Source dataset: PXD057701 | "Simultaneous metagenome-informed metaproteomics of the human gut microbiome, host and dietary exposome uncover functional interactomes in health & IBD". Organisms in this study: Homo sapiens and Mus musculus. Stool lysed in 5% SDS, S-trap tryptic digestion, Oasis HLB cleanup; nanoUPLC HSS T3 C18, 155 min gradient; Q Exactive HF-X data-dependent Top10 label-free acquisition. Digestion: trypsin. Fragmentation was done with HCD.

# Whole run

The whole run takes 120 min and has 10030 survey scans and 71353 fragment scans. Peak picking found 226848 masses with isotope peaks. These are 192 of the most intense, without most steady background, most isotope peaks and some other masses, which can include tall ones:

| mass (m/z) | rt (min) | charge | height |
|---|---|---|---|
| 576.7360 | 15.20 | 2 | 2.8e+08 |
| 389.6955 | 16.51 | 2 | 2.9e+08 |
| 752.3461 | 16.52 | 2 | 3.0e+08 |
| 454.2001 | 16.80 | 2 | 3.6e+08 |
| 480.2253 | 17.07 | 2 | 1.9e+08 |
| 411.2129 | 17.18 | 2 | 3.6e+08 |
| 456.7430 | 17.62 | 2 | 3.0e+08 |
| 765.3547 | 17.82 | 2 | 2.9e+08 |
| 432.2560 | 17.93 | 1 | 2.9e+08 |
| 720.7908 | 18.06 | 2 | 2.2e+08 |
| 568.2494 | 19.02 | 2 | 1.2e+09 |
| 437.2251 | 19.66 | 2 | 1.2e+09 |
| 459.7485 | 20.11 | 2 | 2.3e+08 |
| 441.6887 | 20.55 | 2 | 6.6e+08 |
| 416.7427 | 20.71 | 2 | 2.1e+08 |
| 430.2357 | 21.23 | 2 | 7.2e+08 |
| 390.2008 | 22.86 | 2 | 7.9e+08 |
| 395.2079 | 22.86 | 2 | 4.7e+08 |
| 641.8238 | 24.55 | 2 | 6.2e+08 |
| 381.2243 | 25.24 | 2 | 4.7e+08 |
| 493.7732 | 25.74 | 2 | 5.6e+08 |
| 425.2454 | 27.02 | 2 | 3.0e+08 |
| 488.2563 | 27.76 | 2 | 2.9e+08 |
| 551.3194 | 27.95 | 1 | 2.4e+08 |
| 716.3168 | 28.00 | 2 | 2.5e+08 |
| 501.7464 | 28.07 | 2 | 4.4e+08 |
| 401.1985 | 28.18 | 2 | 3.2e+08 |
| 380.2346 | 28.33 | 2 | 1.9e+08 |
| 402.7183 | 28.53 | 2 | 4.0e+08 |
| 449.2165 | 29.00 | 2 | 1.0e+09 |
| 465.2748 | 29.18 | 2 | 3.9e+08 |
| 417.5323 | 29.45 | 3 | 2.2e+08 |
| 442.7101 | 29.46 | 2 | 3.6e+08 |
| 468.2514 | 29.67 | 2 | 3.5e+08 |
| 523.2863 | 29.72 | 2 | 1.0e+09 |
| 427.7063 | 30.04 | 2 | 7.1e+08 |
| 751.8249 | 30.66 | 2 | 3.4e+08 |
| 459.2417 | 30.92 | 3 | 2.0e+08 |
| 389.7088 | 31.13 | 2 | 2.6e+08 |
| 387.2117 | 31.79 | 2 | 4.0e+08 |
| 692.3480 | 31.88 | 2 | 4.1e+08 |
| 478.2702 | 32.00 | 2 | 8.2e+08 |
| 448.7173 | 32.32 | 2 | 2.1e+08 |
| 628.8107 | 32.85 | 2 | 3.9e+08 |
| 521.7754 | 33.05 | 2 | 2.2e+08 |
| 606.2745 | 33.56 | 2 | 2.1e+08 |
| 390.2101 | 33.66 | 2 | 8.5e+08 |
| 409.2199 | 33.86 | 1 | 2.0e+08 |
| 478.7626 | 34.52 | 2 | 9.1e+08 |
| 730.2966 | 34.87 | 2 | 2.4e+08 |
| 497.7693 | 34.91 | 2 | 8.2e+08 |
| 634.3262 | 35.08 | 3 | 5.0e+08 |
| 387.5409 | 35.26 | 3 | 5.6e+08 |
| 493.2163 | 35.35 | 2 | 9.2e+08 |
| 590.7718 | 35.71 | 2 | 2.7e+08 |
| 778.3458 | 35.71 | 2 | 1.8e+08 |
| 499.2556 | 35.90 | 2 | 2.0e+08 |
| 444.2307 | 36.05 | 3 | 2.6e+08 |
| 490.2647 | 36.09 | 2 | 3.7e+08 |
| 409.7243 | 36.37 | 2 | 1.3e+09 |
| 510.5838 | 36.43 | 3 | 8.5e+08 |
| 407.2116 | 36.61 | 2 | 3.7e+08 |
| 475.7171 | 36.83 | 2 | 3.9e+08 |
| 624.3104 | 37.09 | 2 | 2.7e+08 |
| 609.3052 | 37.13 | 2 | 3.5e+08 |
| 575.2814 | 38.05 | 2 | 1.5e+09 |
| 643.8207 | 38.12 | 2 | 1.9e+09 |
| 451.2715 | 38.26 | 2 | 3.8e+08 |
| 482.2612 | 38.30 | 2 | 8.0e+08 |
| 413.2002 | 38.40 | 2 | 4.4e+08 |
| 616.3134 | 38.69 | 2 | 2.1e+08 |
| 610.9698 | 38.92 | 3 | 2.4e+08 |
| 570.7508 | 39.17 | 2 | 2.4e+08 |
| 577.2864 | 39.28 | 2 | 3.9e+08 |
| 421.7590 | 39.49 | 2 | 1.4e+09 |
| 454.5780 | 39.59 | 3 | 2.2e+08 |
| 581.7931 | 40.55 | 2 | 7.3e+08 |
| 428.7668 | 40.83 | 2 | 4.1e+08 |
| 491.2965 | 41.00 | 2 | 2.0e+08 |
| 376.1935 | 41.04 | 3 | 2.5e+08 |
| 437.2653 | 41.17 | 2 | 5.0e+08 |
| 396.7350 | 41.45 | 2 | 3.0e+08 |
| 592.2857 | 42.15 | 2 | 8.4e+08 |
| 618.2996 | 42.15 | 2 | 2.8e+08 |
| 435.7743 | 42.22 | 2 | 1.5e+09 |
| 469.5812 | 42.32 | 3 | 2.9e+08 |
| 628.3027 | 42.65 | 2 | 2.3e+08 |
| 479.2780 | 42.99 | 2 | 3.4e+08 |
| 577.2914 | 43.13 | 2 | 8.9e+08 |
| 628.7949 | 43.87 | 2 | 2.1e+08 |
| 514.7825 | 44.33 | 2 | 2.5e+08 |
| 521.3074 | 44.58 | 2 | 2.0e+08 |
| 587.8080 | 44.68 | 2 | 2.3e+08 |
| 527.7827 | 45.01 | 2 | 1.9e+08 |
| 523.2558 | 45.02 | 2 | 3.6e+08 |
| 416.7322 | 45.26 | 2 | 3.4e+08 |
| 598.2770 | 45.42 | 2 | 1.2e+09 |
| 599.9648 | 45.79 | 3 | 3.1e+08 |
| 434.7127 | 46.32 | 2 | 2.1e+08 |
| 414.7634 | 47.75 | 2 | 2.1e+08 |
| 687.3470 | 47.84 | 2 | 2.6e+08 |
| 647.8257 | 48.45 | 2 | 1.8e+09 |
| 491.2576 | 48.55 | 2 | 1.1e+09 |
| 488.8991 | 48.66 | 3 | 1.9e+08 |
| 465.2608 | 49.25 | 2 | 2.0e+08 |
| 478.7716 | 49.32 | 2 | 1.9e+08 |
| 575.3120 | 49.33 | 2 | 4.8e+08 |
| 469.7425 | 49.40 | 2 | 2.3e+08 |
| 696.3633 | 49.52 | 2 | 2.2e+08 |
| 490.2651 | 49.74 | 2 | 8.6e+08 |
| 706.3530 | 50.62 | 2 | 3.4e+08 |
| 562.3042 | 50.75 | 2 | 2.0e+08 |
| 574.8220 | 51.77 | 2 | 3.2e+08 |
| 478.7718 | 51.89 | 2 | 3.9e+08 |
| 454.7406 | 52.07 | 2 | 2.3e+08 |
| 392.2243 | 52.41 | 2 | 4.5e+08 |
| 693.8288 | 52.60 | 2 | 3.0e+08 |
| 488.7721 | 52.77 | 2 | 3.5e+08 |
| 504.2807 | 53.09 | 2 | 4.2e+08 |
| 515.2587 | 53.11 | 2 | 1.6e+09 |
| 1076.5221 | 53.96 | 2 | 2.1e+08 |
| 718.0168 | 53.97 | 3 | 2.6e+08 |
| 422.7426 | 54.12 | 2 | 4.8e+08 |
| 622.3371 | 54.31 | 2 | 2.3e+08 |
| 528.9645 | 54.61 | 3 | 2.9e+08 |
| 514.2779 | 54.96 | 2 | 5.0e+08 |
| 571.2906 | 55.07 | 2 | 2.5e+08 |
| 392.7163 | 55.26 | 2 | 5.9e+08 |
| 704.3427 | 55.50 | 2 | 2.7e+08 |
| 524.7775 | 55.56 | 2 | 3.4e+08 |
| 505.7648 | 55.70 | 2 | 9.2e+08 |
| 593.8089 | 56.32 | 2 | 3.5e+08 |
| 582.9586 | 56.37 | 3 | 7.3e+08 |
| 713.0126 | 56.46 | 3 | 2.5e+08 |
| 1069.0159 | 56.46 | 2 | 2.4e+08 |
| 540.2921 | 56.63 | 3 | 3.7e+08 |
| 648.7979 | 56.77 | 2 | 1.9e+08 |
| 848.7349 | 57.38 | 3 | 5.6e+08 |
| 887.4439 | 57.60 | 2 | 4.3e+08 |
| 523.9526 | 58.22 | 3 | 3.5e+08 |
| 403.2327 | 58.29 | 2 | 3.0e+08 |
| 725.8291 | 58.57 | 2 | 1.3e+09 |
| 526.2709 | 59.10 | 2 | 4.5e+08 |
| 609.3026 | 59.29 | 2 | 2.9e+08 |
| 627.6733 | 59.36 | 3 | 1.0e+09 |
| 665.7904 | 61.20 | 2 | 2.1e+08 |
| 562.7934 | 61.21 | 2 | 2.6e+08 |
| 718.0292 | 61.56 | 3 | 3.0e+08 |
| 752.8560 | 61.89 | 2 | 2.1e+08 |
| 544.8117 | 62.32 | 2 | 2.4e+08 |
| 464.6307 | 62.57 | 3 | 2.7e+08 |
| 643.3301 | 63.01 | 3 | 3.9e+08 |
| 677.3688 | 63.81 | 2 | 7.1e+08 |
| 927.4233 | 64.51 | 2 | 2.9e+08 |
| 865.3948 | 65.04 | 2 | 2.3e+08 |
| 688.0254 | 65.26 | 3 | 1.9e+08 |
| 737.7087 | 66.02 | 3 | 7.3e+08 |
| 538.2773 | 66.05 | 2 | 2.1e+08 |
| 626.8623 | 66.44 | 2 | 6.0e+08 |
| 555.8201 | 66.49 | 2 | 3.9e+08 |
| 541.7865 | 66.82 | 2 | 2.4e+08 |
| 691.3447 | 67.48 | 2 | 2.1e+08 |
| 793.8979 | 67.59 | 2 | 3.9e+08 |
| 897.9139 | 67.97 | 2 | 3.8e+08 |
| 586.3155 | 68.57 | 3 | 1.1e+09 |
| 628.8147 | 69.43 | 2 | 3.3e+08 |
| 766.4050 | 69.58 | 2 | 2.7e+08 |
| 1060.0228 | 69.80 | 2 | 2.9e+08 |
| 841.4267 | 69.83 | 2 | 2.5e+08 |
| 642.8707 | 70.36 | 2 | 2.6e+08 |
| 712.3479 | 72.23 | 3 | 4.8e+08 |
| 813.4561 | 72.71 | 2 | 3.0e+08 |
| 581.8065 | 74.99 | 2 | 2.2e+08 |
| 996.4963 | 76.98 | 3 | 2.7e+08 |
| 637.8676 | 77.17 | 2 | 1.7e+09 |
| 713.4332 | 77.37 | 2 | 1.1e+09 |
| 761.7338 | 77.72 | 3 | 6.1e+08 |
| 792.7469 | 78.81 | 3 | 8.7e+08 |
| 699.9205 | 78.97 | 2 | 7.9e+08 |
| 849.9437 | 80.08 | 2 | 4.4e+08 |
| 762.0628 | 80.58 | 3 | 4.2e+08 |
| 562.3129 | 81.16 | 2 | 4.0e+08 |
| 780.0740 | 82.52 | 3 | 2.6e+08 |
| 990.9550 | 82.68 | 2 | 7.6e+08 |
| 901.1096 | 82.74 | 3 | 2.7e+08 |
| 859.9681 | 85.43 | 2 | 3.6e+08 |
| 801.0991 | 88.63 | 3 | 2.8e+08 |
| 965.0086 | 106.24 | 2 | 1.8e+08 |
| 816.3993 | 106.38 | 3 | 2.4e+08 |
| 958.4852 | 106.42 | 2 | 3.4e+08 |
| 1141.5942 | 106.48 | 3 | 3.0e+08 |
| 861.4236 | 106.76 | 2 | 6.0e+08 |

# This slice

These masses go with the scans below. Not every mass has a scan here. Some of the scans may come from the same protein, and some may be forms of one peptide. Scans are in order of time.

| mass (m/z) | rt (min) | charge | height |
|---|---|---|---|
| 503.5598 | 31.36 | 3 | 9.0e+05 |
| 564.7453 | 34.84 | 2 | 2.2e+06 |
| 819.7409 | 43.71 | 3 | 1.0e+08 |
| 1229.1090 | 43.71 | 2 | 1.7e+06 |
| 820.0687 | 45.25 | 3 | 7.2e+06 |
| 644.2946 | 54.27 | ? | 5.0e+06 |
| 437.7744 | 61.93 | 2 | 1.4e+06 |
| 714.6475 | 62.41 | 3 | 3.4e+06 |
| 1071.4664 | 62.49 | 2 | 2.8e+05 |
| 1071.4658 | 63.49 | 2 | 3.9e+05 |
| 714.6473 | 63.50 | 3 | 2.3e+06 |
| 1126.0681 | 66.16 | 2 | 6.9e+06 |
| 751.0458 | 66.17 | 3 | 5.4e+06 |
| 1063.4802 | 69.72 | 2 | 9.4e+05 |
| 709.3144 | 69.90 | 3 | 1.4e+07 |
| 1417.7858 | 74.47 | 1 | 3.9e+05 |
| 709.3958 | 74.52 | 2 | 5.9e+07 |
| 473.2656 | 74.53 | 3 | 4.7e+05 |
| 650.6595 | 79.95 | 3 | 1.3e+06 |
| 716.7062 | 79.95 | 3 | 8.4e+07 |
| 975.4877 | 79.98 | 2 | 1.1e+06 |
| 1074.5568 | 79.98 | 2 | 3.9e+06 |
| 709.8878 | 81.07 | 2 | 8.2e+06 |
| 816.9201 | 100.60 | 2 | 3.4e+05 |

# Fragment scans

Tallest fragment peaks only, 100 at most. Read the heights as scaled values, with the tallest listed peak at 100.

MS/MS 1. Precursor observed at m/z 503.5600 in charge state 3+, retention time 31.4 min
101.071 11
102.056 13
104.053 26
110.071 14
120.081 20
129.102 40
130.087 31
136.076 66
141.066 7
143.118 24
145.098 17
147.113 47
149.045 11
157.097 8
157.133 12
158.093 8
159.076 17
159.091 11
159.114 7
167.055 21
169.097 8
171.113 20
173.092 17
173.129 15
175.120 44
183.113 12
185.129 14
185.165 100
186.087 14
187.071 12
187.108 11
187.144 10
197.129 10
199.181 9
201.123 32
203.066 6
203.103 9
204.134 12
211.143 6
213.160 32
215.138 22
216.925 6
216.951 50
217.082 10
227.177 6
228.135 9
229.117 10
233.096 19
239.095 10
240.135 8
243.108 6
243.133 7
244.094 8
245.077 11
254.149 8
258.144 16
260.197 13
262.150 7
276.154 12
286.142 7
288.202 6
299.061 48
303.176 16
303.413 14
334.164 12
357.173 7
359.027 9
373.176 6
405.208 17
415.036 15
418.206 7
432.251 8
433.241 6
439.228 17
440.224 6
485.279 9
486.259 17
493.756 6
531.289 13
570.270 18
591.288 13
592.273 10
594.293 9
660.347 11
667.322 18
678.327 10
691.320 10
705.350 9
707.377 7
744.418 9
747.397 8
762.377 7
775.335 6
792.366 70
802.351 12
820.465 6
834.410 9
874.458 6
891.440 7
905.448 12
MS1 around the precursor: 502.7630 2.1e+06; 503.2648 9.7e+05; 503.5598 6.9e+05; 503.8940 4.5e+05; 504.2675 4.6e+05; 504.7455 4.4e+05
Proposed peptide: TAAHC(+57.02)VDSPMTYR
Posterior probability: 0.70
From: Chymotrypsin-like elastase family member 1 (Cela1, Q91X79, Mus musculus), if the peptide is right
Annotated peaks:
- 104.05: M immonium
- 110.07: H immonium
- 136.08: Y immonium
- 145.10: a2
- 158.09: y1-NH3
- 173.09: b2
- 175.12: y1
- 334.16: y5++
- 439.23: y3
- 570.27: y4
- 667.32: y5

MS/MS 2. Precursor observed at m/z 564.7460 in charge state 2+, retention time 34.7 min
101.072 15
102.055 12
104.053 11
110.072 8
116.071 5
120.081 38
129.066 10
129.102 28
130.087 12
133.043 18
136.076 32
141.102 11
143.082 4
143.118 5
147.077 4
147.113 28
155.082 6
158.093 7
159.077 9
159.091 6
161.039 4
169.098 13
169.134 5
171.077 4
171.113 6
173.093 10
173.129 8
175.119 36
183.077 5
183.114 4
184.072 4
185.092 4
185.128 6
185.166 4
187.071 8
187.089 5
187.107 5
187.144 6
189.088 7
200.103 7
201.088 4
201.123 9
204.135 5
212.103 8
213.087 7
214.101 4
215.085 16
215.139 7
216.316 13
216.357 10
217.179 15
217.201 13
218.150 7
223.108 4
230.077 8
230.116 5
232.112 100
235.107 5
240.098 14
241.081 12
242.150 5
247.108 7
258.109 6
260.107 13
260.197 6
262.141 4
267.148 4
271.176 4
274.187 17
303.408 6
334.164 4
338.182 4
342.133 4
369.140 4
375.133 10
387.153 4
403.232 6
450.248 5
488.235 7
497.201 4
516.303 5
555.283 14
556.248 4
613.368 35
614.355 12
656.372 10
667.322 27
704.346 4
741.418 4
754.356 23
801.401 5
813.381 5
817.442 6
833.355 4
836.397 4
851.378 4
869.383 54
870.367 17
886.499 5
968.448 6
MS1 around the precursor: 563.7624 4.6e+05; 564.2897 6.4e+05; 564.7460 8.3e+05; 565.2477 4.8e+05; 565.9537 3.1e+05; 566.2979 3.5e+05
Proposed peptide: C(+57.02)VDSPMTYR
Posterior probability: 0.99
From: Chymotrypsin-like elastase family member 1 (Cela1, Q91X79, Mus musculus)
Annotated peaks:
- 104.05: M immonium
- 133.04: a1
- 136.08: Y immonium
- 158.09: y1-NH3
- 175.12: y1
- 232.11: a2
- 260.11: b2
- 334.16: y5++
- 338.18: y2
- 375.13: b3
- 667.32: y5
- 754.36: y6
- 851.38: y7-H2O
- 869.38: y7
- 968.45: y8

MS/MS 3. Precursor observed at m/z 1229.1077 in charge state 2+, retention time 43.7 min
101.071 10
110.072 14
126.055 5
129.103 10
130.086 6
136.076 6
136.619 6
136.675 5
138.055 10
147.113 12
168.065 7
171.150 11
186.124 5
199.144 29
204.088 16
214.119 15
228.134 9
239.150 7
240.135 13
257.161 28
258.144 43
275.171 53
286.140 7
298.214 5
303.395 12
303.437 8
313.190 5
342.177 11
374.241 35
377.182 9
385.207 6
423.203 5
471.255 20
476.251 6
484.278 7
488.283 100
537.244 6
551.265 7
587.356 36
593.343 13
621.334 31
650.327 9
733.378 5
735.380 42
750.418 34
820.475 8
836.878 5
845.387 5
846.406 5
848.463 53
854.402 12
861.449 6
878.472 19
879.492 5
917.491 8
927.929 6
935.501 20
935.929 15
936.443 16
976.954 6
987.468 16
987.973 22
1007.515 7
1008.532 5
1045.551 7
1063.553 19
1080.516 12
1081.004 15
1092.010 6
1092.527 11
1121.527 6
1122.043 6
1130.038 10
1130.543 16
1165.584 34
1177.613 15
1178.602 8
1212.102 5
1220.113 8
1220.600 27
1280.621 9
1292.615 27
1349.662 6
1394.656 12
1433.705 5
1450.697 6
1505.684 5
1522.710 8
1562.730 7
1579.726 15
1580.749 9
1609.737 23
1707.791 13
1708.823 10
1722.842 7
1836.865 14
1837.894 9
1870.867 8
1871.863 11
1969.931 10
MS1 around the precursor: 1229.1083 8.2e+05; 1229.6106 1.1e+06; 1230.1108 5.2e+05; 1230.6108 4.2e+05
Proposed peptide: VVVGEHNLSQNDGTEQYVNVQK
Posterior probability: 0.99
From: Chymotrypsin-like elastase family member 1 (Cela1, Q91X79, Mus musculus)
Annotated peaks:
- 101.07: Q immonium
- 110.07: H immonium
- 129.10: y1-H2O
- 130.09: y1-NH3
- 136.08: Y immonium
- 147.11: y1
- 171.15: a2
- 186.12: VN-CO internal
- 199.14: b2
- 214.12: VN internal
- 228.13: NL internal
- 257.16: y2-H2O
- 258.14: y2-NH3
- 275.17: y2
- 286.14: VGE internal
- 298.21: b3
- 313.19: VNV internal
- 342.18: NVQ internal
- 374.24: y3
- 377.18: YVN internal
- 385.21: VVGE internal
- 471.26: y4-NH3
- 476.25: YVNV internal
- 484.28: b5
- 488.28: y4
- 587.36: y5
- 593.34: a6
- 621.33: b6
- 733.38: y6-NH3
- 735.38: b7
- 750.42: y6
- 845.39: b16-H2O++
- 848.46: b8
- 854.40: b16++
- 861.45: y7-NH3
- 878.47: y7
- 917.49: b9-H2O
- 935.50: b9
- 935.93: b17++
- 976.95: b18-NH3++
- 987.47: y17++
- 987.97: y17++ isotope
- 1007.52: y8
- 1045.55: b10-H2O
- 1063.55: b10
- 1080.52: y19++
- 1092.01: b20++
- 1121.53: y20-NH3++
- 1130.04: y20++
- 1130.54: y20++ isotope
- 1165.58: y10
- 1177.61: b11
- 1220.11: precursor-H2O++
- 1220.60: precursor-NH3++
- 1280.62: y11
- 1292.62: b12
- 1349.66: b13
- 1394.66: y12
- 1450.70: b14
- 1505.68: y13-NH3
- 1522.71: y13
- 1562.73: b15-NH3
- 1579.73: b15
- 1609.74: y14
- 1707.79: b16
- 1722.84: y15
- 1836.87: y16
- 1870.87: b17
- 1871.86: b17 isotope
- 1969.93: b18

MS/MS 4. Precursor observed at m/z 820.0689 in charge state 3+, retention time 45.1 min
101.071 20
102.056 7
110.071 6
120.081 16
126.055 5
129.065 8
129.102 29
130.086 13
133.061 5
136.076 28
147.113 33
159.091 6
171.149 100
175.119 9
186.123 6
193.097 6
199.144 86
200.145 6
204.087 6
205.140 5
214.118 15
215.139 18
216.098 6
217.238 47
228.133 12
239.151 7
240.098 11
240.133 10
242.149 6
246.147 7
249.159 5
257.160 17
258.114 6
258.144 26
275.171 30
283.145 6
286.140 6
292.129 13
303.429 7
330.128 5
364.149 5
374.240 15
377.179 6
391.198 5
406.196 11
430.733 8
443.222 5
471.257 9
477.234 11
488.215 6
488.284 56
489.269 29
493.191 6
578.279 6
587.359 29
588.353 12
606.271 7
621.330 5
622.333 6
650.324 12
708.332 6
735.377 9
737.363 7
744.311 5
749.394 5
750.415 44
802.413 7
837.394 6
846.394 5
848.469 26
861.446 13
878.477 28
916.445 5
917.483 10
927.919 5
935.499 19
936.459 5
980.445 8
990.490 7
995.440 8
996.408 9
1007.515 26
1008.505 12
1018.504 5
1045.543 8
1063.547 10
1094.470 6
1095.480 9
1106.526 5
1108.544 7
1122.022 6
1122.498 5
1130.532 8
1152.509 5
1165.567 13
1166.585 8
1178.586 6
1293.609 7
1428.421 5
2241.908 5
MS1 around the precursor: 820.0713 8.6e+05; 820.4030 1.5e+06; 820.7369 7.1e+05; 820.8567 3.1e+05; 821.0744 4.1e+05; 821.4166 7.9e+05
Relative to scan 3, the neutral mass is about 0.98 Da heavier. The peaks in common include scan 3's y2, y3, y4, y5, y6, y7, y8 and y10. Moved by the same mass, divided by the ion's charge: scan 3's b11 to 1178.59, b12 to 1293.61, y20++ to 1130.53.
Proposed peptide: VVVGEHNLSQN(+0.98)DGTEQYVNVQK
Posterior probability: 0.98
From: Chymotrypsin-like elastase family member 1 (Cela1, Q91X79, Mus musculus)
Annotated peaks:
- 101.07: Q immonium
- 102.06: E immonium
- 110.07: H immonium
- 129.10: y1-H2O
- 130.09: y1-NH3
- 136.08: Y immonium
- 147.11: y1
- 171.15: a2
- 186.12: VN-CO internal
- 199.14: b2
- 214.12: VN internal
- 216.10: SQ internal
- 228.13: NL internal
- 257.16: y2-H2O
- 258.14: y2-NH3
- 275.17: y2
- 286.14: VGE internal
- 292.13: QY internal
- 374.24: y3
- 377.18: YVN internal
- 391.20: QYV internal
- 471.26: y4-NH3
- 488.28: y4
- 587.36: y5
- 621.33: b6
- 735.38: b7
- 750.42: y6
- 846.39: b16-NH3++
- 848.47: b8
- 861.45: y7-NH3
- 878.48: y7
- 917.48: b9-H2O
- 927.92: b17-NH3++
- 935.50: b9
- 990.49: y8-NH3
- 1007.52: y8
- 1045.54: b10-H2O
- 1063.55: b10
- 1108.54: y9
- 1122.02: y20-NH3++
- 1130.53: y20++
- 1165.57: y10
- 1178.59: b11
- 1293.61: b12

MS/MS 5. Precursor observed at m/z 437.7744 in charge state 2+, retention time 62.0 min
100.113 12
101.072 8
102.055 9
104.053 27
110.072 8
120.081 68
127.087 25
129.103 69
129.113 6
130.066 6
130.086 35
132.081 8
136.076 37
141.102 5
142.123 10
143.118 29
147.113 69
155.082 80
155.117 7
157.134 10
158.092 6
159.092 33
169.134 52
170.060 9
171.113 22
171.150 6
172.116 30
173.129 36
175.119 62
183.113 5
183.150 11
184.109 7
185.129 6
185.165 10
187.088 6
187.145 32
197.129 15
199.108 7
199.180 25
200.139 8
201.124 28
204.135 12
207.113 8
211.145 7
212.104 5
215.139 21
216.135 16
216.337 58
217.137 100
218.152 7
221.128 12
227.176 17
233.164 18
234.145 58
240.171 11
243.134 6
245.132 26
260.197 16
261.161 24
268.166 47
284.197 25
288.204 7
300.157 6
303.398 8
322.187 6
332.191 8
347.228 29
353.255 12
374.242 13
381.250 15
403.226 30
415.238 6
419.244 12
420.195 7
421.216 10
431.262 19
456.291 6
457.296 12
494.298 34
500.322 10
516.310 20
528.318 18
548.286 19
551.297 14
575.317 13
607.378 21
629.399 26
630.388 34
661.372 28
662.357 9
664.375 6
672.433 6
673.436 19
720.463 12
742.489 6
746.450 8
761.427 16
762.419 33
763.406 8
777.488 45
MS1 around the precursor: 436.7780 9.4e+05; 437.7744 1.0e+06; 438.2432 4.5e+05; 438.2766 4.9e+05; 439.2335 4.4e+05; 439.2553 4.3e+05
Proposed peptide: PGIIFISK
Posterior probability: 0.90
Also possible: PLGIFISK - 0.10
The evidence is split between these peptides.
From: C-C motif chemokine 9 (Ccl9, P51670, Mus musculus)
Annotated peaks for the leading candidate:
- 120.08: F immonium
- 127.09: a2
- 129.10: y1-H2O
- 130.09: y1-NH3
- 147.11: y1
- 155.08: b2
- 216.14: y2-H2O
- 234.15: y2
- 240.17: a3
- 268.17: b3
- 284.20: GII internal
- 347.23: y3
- 353.26: a4
- 374.24: IIF internal
- 381.25: b4
- 431.26: GIIF internal
- 494.30: y4
- 500.32: a5
- 528.32: b5
- 607.38: y5
- 720.46: y6
- 777.49: y7

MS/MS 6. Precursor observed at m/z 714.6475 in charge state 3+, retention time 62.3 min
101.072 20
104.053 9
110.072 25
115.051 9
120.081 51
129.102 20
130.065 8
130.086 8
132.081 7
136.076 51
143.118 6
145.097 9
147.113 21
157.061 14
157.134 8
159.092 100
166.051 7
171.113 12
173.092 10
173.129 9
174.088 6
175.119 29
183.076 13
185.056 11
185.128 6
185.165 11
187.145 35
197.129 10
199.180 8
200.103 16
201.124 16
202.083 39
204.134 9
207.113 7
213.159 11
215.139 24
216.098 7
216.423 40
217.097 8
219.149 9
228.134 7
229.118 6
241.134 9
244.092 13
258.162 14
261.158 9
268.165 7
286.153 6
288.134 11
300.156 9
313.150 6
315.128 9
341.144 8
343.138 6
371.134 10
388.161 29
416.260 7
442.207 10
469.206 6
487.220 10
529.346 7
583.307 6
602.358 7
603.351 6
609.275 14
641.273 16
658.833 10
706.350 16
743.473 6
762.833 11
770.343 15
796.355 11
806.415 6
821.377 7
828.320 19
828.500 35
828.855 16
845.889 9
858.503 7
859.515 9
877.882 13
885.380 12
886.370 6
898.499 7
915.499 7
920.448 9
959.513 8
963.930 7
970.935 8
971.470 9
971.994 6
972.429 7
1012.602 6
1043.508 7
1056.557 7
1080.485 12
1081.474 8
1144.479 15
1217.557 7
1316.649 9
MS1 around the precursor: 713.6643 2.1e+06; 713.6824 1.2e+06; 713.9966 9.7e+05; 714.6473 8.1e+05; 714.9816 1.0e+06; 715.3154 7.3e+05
Proposed peptide: SNWVMTAAHC(+57.02)VDSPM(+15.99)TYR
Posterior probability: 0.90
From: Chymotrypsin-like elastase family member 1 (Cela1, Q91X79, Mus musculus)
Annotated peaks:
- 104.05: M immonium
- 110.07: H immonium
- 136.08: Y immonium
- 159.09: W immonium
- 174.09: a2
- 175.12: y1
- 185.06: b2-NH3
- 202.08: b2
- 371.13: b3-NH3
- 388.16: b3
- 609.28: y10-CH4SO++
- 641.27: y10++
- 706.35: y6-CH4SO
- 762.83: y13++
- 770.34: y6
- 821.38: y7-CH4SO
- 845.89: y15-CH4SO++
- 877.88: y15++
- 885.38: y7
- 920.45: y8-CH4SO
- 970.94: y16++
- 1080.49: y9-CH4SO
- 1144.48: y9

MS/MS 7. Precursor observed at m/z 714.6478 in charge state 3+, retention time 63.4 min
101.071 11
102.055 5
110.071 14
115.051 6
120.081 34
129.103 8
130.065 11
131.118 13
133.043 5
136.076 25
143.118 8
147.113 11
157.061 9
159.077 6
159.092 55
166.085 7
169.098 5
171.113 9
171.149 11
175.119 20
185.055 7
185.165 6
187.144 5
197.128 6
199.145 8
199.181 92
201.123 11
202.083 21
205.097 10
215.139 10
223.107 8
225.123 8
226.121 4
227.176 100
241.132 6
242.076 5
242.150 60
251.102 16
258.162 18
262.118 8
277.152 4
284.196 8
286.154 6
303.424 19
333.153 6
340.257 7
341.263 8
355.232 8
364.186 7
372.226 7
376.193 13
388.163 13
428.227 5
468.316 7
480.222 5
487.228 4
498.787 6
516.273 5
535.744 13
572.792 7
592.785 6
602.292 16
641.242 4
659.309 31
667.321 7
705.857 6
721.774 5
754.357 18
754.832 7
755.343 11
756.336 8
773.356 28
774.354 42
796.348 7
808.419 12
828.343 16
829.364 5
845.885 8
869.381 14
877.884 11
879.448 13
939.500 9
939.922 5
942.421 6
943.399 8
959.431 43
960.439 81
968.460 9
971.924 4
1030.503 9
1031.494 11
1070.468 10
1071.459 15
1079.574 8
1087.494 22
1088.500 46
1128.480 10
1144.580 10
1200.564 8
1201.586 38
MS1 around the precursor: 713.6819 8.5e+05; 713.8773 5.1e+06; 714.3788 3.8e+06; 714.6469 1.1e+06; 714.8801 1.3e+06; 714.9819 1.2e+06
The same precursor as scan 6. A modification may sit on another residue here, which would move the fragments between the two sites. Recurring here: scan 6's b2, b3, y1 and y15++.
Proposed peptide: SNWVM(+15.99)TAAHC(+57.02)VDSPMTYR
Posterior probability: 0.99
From: Chymotrypsin-like elastase family member 1 (Cela1, Q91X79, Mus musculus)
Annotated peaks:
- 110.07: H immonium
- 133.04: C(cam) immonium
- 136.08: Y immonium
- 159.09: W immonium
- 175.12: y1
- 185.06: b2-NH3
- 202.08: b2
- 388.16: b3
- 487.23: b4
- 667.32: y5
- 754.36: y6
- 754.83: y13++
- 796.35: y14-CH4SO++
- 828.34: y14++
- 845.89: y15-CH4SO++
- 869.38: y7
- 877.88: y15++
- 968.46: y8
- 1071.46: precursor++
- 1128.48: y9
Likely interfering peptide: LIIQWNGPESNR (2+), giving b2 227.18, b3 340.26, y3 376.19, b4 468.32, y5 602.29, y6 659.31, y7 773.36, y8 959.43, y9 1087.49

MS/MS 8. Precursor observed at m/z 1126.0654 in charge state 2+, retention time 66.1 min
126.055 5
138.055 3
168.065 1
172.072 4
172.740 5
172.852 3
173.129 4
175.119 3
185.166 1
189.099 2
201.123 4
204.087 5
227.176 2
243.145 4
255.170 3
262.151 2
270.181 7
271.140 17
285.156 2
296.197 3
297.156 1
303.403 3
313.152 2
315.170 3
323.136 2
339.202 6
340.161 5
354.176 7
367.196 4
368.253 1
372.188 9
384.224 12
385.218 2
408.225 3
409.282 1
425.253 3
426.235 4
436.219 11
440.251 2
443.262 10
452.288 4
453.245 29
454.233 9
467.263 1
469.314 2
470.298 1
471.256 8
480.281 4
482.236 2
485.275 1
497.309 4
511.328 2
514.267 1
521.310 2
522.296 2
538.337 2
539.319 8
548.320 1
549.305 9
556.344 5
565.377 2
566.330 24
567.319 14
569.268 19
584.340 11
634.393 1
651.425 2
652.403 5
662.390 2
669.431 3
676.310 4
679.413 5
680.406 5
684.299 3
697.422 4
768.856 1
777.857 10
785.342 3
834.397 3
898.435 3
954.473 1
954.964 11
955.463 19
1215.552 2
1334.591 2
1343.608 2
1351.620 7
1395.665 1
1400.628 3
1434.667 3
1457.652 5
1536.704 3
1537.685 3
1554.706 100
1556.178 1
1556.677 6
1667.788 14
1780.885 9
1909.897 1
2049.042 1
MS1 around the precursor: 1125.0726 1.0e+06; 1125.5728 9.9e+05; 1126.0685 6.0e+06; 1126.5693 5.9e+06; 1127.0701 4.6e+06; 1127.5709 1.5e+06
Proposed peptide: SINGVLLPGGGAN(+203.08)LTDSGYSR
Posterior probability: 0.90
From: Gamma-glutamyl hydrolase (Ggh, Q9Z0L8, Mus musculus)
Annotated peaks:
- 172.07: NG internal
- 173.13: a2
- 175.12: y1
- 201.12: b2
- 227.18: LL internal
- 262.15: y2
- 270.18: GVL internal
- 271.14: NGV internal
- 285.16: ING internal
- 297.16: b3-H2O
- 315.17: b3
- 340.16: PGGGA internal
- 354.18: b4-H2O
- 372.19: b4
- 384.22: INGV internal
- 443.26: a5
- 453.25: b5-H2O
- 454.23: b5-NH3
- 471.26: b5
- 482.24: y4
- 556.34: a6
- 566.33: b6-H2O
- 567.32: b6-NH3
- 569.27: y5
- 584.34: b6
- 669.43: a7
- 679.41: b7-H2O
- 684.30: y6
- 697.42: b7
- 768.86: y14-H2O++
- 777.86: y14++
- 785.34: y7
- 834.40: y15++
- 898.44: y8
- 1215.55: y9
- 1343.61: y11
- 1400.63: y12
- 1457.65: y13
- 1536.70: y14-H2O
- 1537.69: y14-NH3
- 1554.71: y14
- 1667.79: y15
- 1780.89: y16

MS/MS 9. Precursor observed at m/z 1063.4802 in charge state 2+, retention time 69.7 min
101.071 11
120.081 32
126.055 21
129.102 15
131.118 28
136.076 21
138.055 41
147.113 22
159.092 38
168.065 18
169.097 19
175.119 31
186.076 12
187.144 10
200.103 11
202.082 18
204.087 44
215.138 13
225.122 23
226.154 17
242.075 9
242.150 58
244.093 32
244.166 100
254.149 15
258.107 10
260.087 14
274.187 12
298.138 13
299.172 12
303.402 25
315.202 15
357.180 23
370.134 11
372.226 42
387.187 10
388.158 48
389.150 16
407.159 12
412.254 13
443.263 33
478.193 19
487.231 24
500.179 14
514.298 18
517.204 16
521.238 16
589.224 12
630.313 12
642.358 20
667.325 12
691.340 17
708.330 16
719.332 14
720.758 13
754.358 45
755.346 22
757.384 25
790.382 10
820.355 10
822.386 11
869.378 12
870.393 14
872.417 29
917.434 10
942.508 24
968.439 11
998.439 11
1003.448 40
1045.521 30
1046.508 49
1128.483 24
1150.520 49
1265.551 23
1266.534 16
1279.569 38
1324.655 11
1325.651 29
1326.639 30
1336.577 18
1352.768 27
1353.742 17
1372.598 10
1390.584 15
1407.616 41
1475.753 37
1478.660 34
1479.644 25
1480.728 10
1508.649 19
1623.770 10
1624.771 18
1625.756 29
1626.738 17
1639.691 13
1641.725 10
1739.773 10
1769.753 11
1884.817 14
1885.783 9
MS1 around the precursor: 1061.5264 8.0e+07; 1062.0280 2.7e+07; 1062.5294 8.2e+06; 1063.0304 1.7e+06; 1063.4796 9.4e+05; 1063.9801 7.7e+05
Compared with scan 6, this peptide measures about 15.97 Da lighter. Recurring here: scan 6's b2, b3 and y1. Shifted by that mass: that scan's y6 to 754.36, y9 to 1128.48.
Proposed peptide: SNWVMTAAHC(+57.02)VDSPMTYR
Posterior probability: 0.90
From: Chymotrypsin-like elastase family member 1 (Cela1, Q91X79, Mus musculus)
Annotated peaks:
- 136.08: Y immonium
- 159.09: W immonium
- 175.12: y1
- 202.08: b2
- 388.16: b3
- 487.23: b4
- 667.33: y5
- 719.33: b6
- 754.36: y6
- 820.36: y14++
- 869.38: y7
- 968.44: y8
- 998.44: b9
- 1128.48: y9
- 1265.55: y10
- 1336.58: y11
- 1372.60: b12
- 1390.58: y12-NH3
- 1407.62: y12
- 1508.65: y13
- 1639.69: y14

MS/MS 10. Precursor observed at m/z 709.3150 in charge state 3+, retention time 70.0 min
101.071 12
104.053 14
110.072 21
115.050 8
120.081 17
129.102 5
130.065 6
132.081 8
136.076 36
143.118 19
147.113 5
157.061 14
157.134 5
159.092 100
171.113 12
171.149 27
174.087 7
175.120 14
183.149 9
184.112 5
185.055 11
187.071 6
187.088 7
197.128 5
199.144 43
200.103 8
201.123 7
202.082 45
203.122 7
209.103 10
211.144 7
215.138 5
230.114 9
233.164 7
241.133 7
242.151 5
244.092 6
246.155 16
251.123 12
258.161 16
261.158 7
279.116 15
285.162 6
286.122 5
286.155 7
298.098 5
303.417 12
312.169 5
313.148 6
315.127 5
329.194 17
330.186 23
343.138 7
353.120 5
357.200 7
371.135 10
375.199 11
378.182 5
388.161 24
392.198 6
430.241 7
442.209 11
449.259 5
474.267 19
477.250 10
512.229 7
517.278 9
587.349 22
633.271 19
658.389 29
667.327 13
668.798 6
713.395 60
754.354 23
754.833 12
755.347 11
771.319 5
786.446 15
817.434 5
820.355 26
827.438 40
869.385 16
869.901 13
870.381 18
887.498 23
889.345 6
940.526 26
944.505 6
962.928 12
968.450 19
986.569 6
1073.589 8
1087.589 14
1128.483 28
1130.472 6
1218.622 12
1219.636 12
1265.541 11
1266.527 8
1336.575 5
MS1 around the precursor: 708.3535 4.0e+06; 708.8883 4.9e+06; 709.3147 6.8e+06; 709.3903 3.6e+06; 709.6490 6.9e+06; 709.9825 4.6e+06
The same neutral mass as scan 9, in a different charge state and at about the same time. Recurring here: scan 9's y5, y6, y7, y8, y9, y10, y11 and y14++.
Proposed peptide: SNWVMTAAHC(+57.02)VDSPMTYR
Posterior probability: 0.99
From: Chymotrypsin-like elastase family member 1 (Cela1, Q91X79, Mus musculus)
Annotated peaks:
- 104.05: M immonium
- 110.07: H immonium
- 136.08: Y immonium
- 159.09: W immonium
- 174.09: a2
- 175.12: y1
- 185.06: b2-NH3
- 202.08: b2
- 371.14: b3-NH3
- 388.16: b3
- 633.27: y10++
- 667.33: y5
- 668.80: y11++
- 754.35: y6
- 754.83: y13++
- 820.36: y14++
- 869.39: y7
- 869.90: y15++
- 962.93: y16++
- 968.45: y8
- 1128.48: y9
- 1265.54: y10
- 1336.58: y11
Likely interfering peptide: ADQEDMAQYSVTQAIVEAR (3+), giving b2 187.07, y2 246.16, y3 375.20, y4 474.27, y5 587.35, y6 658.39, y7 786.45, y8 887.50, y9 986.57, y10 1073.59

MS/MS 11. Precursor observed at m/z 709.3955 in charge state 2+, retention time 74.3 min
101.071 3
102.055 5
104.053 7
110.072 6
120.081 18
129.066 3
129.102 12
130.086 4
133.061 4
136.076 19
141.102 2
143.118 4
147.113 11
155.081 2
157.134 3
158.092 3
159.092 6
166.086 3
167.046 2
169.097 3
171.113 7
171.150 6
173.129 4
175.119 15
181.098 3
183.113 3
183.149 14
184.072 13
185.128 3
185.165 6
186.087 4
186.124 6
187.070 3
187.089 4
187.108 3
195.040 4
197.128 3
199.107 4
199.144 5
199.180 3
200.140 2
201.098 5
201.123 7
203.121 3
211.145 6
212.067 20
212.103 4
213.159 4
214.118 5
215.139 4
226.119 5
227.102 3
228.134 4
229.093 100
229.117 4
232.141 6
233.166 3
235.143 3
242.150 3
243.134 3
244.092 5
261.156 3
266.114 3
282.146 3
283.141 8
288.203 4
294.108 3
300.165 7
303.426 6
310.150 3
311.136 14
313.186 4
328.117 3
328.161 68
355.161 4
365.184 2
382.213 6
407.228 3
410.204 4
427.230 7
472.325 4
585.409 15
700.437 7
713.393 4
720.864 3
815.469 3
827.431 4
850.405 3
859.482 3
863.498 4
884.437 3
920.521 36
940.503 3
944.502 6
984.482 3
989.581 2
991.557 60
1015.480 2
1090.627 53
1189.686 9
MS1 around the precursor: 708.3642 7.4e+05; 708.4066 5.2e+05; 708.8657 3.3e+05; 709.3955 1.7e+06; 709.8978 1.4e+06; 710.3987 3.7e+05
Proposed peptide: NNVVAGYDIALLR
Posterior probability: 0.99
From: Chymotrypsin-like elastase family member 1 (Cela1, Q91X79, Mus musculus)
Annotated peaks:
- 101.07: AG-CO internal
- 129.07: AG internal
- 136.08: Y immonium
- 143.12: VA-CO internal
- 157.13: IA-CO internal
- 158.09: y1-NH3
- 171.11: VA internal
- 171.15: VV-CO internal
- 175.12: y1
- 185.13: IA internal
- 186.12: NV-CO internal
- 199.14: VV internal
- 201.10: a2
- 201.12: DI-CO internal
- 212.07: b2-NH3
- 214.12: NV internal
- 228.13: VAG internal
- 229.09: b2
- 229.12: DI internal
- 288.20: y2
- 300.17: a3
- 310.15: b3-H2O
- 311.14: b3-NH3
- 313.19: NVV internal
- 328.16: b3
- 410.20: b4-NH3
- 427.23: b4
- 472.33: y4
- 585.41: y5
- 700.44: y6
- 863.50: y7
- 920.52: y8
- 991.56: y9
- 1090.63: y10
- 1189.69: y11

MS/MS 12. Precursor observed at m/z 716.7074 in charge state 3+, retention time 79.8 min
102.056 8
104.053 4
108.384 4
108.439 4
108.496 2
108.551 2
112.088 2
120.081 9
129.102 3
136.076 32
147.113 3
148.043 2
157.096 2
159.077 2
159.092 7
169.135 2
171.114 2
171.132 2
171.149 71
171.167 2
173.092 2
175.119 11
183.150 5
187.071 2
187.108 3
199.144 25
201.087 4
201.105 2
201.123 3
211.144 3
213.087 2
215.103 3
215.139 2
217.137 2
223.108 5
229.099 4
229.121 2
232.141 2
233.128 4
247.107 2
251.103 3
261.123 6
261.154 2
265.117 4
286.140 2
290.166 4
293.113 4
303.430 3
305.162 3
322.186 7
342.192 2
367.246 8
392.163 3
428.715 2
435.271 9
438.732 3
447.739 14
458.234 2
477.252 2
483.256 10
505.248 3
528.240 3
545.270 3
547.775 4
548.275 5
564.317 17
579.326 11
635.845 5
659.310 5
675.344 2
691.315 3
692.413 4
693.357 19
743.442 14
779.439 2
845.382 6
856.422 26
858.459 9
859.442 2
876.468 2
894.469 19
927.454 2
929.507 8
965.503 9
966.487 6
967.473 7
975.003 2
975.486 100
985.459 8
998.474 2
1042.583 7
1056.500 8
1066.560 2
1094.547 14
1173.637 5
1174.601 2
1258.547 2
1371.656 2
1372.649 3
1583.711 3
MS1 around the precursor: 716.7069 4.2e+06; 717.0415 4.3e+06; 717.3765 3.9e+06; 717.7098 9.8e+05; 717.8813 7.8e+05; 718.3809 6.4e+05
Proposed peptide: VVPIRPDLSDAEYEELFR
Posterior probability: 0.99
From: Gamma-glutamyl hydrolase (Ggh, Q9Z0L8, Mus musculus)
Annotated peaks:
- 102.06: E immonium
- 112.09: R-NH3 immonium
- 120.08: F immonium
- 136.08: Y immonium
- 159.08: DA-CO internal
- 171.15: a2
- 173.09: AE-CO internal
- 175.12: y1
- 183.15: PI-CO internal
- 187.07: DA internal
- 199.14: b2
- 201.09: AE internal
- 201.12: LS internal
- 211.14: PI internal
- 213.09: PD internal
- 229.12: DL internal
- 265.12: EY-CO internal
- 293.11: EY internal
- 305.16: y2-NH3
- 322.19: y2
- 367.25: PIR internal
- 428.72: y6++
- 435.27: y3
- 564.32: y4
- 579.33: PIRPD internal
- 675.34: y5-H2O
- 692.41: PIRPDL internal
- 693.36: y5
- 856.42: y6
- 966.49: y16-H2O++
- 975.49: y16++
- 985.46: y7
- 1056.50: y8
- 1258.55: y10
- 1371.66: y11
- 1372.65: y11 isotope
- 1583.71: y13

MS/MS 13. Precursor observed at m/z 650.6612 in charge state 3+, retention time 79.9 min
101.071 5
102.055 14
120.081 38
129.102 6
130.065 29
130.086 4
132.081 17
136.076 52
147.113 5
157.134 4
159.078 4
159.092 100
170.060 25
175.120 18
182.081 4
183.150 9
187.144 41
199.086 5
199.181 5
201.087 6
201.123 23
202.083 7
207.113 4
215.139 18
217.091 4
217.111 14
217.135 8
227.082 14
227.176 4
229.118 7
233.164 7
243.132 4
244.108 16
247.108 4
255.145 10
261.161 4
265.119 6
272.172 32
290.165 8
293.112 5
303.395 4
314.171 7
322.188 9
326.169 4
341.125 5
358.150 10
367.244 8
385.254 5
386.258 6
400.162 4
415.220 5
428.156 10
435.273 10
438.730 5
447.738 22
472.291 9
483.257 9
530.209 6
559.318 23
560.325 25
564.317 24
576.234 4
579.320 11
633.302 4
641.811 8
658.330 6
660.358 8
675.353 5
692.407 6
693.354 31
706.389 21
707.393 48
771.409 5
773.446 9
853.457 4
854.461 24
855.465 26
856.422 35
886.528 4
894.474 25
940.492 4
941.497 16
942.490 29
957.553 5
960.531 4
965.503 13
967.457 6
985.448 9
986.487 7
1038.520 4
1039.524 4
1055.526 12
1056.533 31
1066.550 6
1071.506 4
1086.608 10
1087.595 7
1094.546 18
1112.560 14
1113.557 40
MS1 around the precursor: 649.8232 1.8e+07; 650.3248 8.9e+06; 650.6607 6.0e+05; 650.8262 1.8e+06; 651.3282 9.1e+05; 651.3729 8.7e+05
Against scan 12, the neutral mass is about 198.14 Da lighter. The two peak together, so the shorter may have broken off the longer in the ion source. Recurring here: scan 12's y1, y2, y3, y4, y5, y6 and y7.
Proposed peptide: PIRPDLSDAEYEELFR
Posterior probability: 0.99
From: Gamma-glutamyl hydrolase (Ggh, Q9Z0L8, Mus musculus)
Annotated peaks:
- 102.06: E immonium
- 120.08: F immonium
- 136.08: Y immonium
- 175.12: y1
- 183.15: a2
- 290.17: b5++
- 322.19: y2
- 326.17: PDL internal
- 367.24: b3
- 435.27: y3
- 438.73: b8-H2O++
- 447.74: b8++
- 483.26: b9++
- 564.32: y4
- 579.32: b5
- 675.35: y5-H2O
- 692.41: b6
- 693.35: y5
- 856.42: y6
- 894.47: b8
- 965.50: b9
- 967.46: y7-H2O
- 985.45: y7
- 1066.55: a10
- 1094.55: b10

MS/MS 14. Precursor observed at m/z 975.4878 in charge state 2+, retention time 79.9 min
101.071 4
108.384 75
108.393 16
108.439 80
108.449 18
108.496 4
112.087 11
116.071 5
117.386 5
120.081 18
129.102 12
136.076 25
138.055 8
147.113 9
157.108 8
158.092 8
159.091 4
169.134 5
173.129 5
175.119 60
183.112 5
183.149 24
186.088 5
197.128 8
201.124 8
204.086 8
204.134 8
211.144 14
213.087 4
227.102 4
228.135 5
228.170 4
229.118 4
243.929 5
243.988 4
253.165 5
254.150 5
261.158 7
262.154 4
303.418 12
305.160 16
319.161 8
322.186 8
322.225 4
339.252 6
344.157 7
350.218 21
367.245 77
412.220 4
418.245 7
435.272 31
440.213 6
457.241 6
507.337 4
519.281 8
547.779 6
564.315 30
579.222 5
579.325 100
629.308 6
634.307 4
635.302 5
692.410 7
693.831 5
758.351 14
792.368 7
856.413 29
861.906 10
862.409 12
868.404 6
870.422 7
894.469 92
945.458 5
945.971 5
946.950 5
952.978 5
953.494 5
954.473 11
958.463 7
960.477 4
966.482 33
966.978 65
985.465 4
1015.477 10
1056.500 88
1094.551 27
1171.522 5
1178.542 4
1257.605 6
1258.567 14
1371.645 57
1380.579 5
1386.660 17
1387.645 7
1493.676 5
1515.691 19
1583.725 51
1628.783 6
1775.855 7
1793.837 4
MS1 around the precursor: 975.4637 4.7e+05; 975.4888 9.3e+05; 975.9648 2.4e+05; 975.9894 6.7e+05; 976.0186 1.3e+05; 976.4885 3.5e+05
Same neutral mass as scan 13, at another charge and at about the same time. Recurring here: scan 13's b8, b10, y1, y2, y3, y4, y6 and y7.
Proposed peptide: PIRPDLSDAEYEELFR
Posterior probability: 0.99
From: Gamma-glutamyl hydrolase (Ggh, Q9Z0L8, Mus musculus)
Annotated peaks:
- 112.09: R-NH3 immonium
- 120.08: F immonium
- 136.08: Y immonium
- 157.11: y1-H2O
- 158.09: y1-NH3
- 173.13: LS-CO internal
- 175.12: y1
- 183.11: LS-H2O internal
- 183.15: a2
- 201.12: LS internal
- 211.14: b2
- 213.09: PD internal
- 229.12: DL internal
- 261.16: LF internal
- 305.16: y2-NH3
- 322.19: y2
- 339.25: a3
- 350.22: b3-NH3
- 367.25: b3
- 418.25: y3-NH3
- 435.27: y3
- 547.78: b10++
- 564.32: y4
- 579.33: b5
- 629.31: b11++
- 692.41: b6
- 693.83: b12++
- 758.35: b13++
- 792.37: y13++
- 856.41: y6
- 861.91: y14-NH3++
- 862.41: y14-NH3++ isotope
- 870.42: y14++
- 894.47: b8
- 966.48: precursor-H2O++
- 966.98: precursor-NH3++
- 985.47: y7
- 1056.50: y8
- 1094.55: b10
- 1171.52: y9
- 1257.61: b11
- 1258.57: y10
- 1371.65: y11
- 1386.66: b12
- 1515.69: b13
- 1583.73: y13
- 1628.78: b14
- 1775.86: b15

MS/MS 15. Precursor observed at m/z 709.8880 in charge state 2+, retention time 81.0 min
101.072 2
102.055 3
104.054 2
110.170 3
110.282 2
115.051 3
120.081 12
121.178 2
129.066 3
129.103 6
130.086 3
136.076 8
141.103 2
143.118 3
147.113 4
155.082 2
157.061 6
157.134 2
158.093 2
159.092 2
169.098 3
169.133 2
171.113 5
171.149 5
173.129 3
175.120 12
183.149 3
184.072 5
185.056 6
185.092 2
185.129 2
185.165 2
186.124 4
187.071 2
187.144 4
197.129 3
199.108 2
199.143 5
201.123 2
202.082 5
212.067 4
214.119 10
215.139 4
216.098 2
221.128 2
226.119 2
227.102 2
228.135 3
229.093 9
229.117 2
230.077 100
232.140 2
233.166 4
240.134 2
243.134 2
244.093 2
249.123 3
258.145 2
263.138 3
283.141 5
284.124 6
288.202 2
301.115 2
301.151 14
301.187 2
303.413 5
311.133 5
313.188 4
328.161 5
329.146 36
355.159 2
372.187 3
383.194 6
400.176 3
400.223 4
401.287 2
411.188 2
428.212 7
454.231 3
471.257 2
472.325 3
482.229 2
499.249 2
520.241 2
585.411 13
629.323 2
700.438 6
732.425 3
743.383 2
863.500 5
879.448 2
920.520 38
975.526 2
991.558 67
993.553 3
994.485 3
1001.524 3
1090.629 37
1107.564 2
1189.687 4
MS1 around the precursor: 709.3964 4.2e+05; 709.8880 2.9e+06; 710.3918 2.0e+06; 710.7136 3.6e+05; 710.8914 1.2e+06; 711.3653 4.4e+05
Against scan 11, the neutral mass is about 0.99 Da heavier. The peaks in common include scan 11's y4, y5, y6, y7, y8, y9, y10 and y11. Moved by the same mass: scan 11's b2 to 230.08, b3 to 329.15, b4 to 428.21.
Proposed peptide: NN(+0.98)VVAGYDIALLR
Posterior probability: 0.90
Also possible: N(+0.98)NVVAGYDIALLR - 0.10
Too few site-determining ions to place the modification firmly.
From: Chymotrypsin-like elastase family member 1 (Cela1, Q91X79, Mus musculus)
Annotated peaks for the leading candidate:
- 101.07: AG-CO internal
- 129.07: AG internal
- 136.08: Y immonium
- 143.12: VA-CO internal
- 157.13: IA-CO internal
- 158.09: y1-NH3
- 171.11: VA internal
- 171.15: VV-CO internal
- 175.12: y1
- 185.13: IA internal
- 199.14: VV internal
- 201.12: DI-CO internal
- 202.08: a2
- 212.07: b2-H2O
- 228.14: VAG internal
- 229.12: DI internal
- 230.08: b2
- 288.20: y2
- 301.15: a3
- 311.13: b3-H2O
- 329.15: b3
- 400.22: a4
- 401.29: y3
- 411.19: b4-NH3
- 428.21: b4
- 471.26: a5
- 472.33: y4
- 482.23: b5-NH3
- 499.25: b5
- 585.41: y5
- 700.44: y6
- 863.50: y7
- 920.52: y8
- 991.56: y9
- 1090.63: y10
- 1189.69: y11

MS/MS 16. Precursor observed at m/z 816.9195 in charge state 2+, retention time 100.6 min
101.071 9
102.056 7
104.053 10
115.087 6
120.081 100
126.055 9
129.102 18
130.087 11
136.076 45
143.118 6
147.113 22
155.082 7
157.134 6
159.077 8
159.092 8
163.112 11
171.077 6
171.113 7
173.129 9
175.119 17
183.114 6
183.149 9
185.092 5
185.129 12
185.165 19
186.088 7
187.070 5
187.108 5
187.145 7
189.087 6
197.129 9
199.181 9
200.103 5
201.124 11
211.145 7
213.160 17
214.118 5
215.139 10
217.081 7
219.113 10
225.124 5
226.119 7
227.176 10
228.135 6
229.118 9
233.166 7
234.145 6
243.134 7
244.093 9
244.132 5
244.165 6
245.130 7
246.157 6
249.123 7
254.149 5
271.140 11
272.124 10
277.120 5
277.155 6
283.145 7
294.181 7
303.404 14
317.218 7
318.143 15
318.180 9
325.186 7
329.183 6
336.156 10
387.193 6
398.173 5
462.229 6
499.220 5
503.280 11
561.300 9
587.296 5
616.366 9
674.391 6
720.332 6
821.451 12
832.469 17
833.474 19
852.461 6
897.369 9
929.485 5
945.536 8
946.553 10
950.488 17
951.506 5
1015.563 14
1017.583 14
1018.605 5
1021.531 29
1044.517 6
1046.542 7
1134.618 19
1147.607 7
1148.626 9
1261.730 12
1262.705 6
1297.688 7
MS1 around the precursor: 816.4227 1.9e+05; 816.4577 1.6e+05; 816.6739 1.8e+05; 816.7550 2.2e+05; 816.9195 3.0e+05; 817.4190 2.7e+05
Proposed peptide: TSFYLAEFLVSEAR
Posterior probability: 0.99
From: Gamma-glutamyl hydrolase (Ggh, Q9Z0L8, Mus musculus)
Annotated peaks:
- 102.06: E immonium
- 120.08: F immonium
- 136.08: Y immonium
- 171.08: b2-H2O
- 175.12: y1
- 189.09: b2
- 246.16: y2
- 318.14: b3-H2O
- 336.16: b3
- 398.17: SFY internal
- 462.23: y4
- 499.22: b4
- 561.30: y5
- 674.39: y6
- 821.45: y7
- 950.49: y8
- 1021.53: y9
- 1134.62: y10
- 1297.69: y11

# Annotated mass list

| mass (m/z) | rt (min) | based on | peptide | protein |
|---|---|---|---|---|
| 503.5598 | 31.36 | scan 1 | TAAHC(+57.02)VDSPMTYR (uncertain) | Cela1, if the peptide is right |
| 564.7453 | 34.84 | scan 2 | C(+57.02)VDSPMTYR | Cela1 |
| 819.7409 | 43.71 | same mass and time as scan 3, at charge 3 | VVVGEHNLSQNDGTEQYVNVQK | Cela1 |
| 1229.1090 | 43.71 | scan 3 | VVVGEHNLSQNDGTEQYVNVQK | Cela1 |
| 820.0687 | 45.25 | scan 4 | VVVGEHNLSQN(+0.98)DGTEQYVNVQK | Cela1 |
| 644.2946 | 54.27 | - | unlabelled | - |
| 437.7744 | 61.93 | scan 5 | PGIIFISK | Ccl9 |
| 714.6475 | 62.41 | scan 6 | SNWVMTAAHC(+57.02)VDSPM(+15.99)TYR | Cela1 |
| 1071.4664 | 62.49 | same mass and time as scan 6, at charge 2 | SNWVMTAAHC(+57.02)VDSPM(+15.99)TYR | Cela1 |
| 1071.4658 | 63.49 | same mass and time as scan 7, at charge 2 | SNWVM(+15.99)TAAHC(+57.02)VDSPMTYR | Cela1 |
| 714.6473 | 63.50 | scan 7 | SNWVM(+15.99)TAAHC(+57.02)VDSPMTYR | Cela1 |
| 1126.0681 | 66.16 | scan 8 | SINGVLLPGGGAN(+203.08)LTDSGYSR | Ggh |
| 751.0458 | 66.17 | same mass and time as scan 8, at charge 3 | SINGVLLPGGGAN(+203.08)LTDSGYSR | Ggh |
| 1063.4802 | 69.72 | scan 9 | SNWVMTAAHC(+57.02)VDSPMTYR | Cela1 |
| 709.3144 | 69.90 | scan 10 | SNWVMTAAHC(+57.02)VDSPMTYR | Cela1 |
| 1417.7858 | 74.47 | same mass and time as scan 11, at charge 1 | NNVVAGYDIALLR | Cela1 |
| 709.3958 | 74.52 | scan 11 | NNVVAGYDIALLR | Cela1 |
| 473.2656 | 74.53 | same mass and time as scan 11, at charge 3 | NNVVAGYDIALLR | Cela1 |
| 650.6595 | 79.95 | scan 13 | PIRPDLSDAEYEELFR | Ggh |
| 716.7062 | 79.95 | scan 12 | VVPIRPDLSDAEYEELFR | Ggh |
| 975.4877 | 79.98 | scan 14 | PIRPDLSDAEYEELFR | Ggh |
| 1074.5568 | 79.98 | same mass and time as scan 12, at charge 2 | VVPIRPDLSDAEYEELFR | Ggh |
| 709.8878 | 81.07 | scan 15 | NN(+0.98)VVAGYDIALLR (site uncertain) | Cela1 |
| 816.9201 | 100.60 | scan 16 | TSFYLAEFLVSEAR | Ggh |

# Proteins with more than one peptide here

- Scans 2, 3, 4, 6, 7, 9, 10, 11 and 15: 4 peptides of Chymotrypsin-like elastase family member 1 (Cela1, Q91X79, Mus musculus). These scans cover residues 63-102 and 112-124 of its 266 residues. Scan 1 may belong here too.
- Scans 8, 12, 13, 14 and 16: 4 peptides of Gamma-glutamyl hydrolase (Ggh, Q9Z0L8, Mus musculus). These scans cover residues 70-108 and 266-279 of its 317 residues.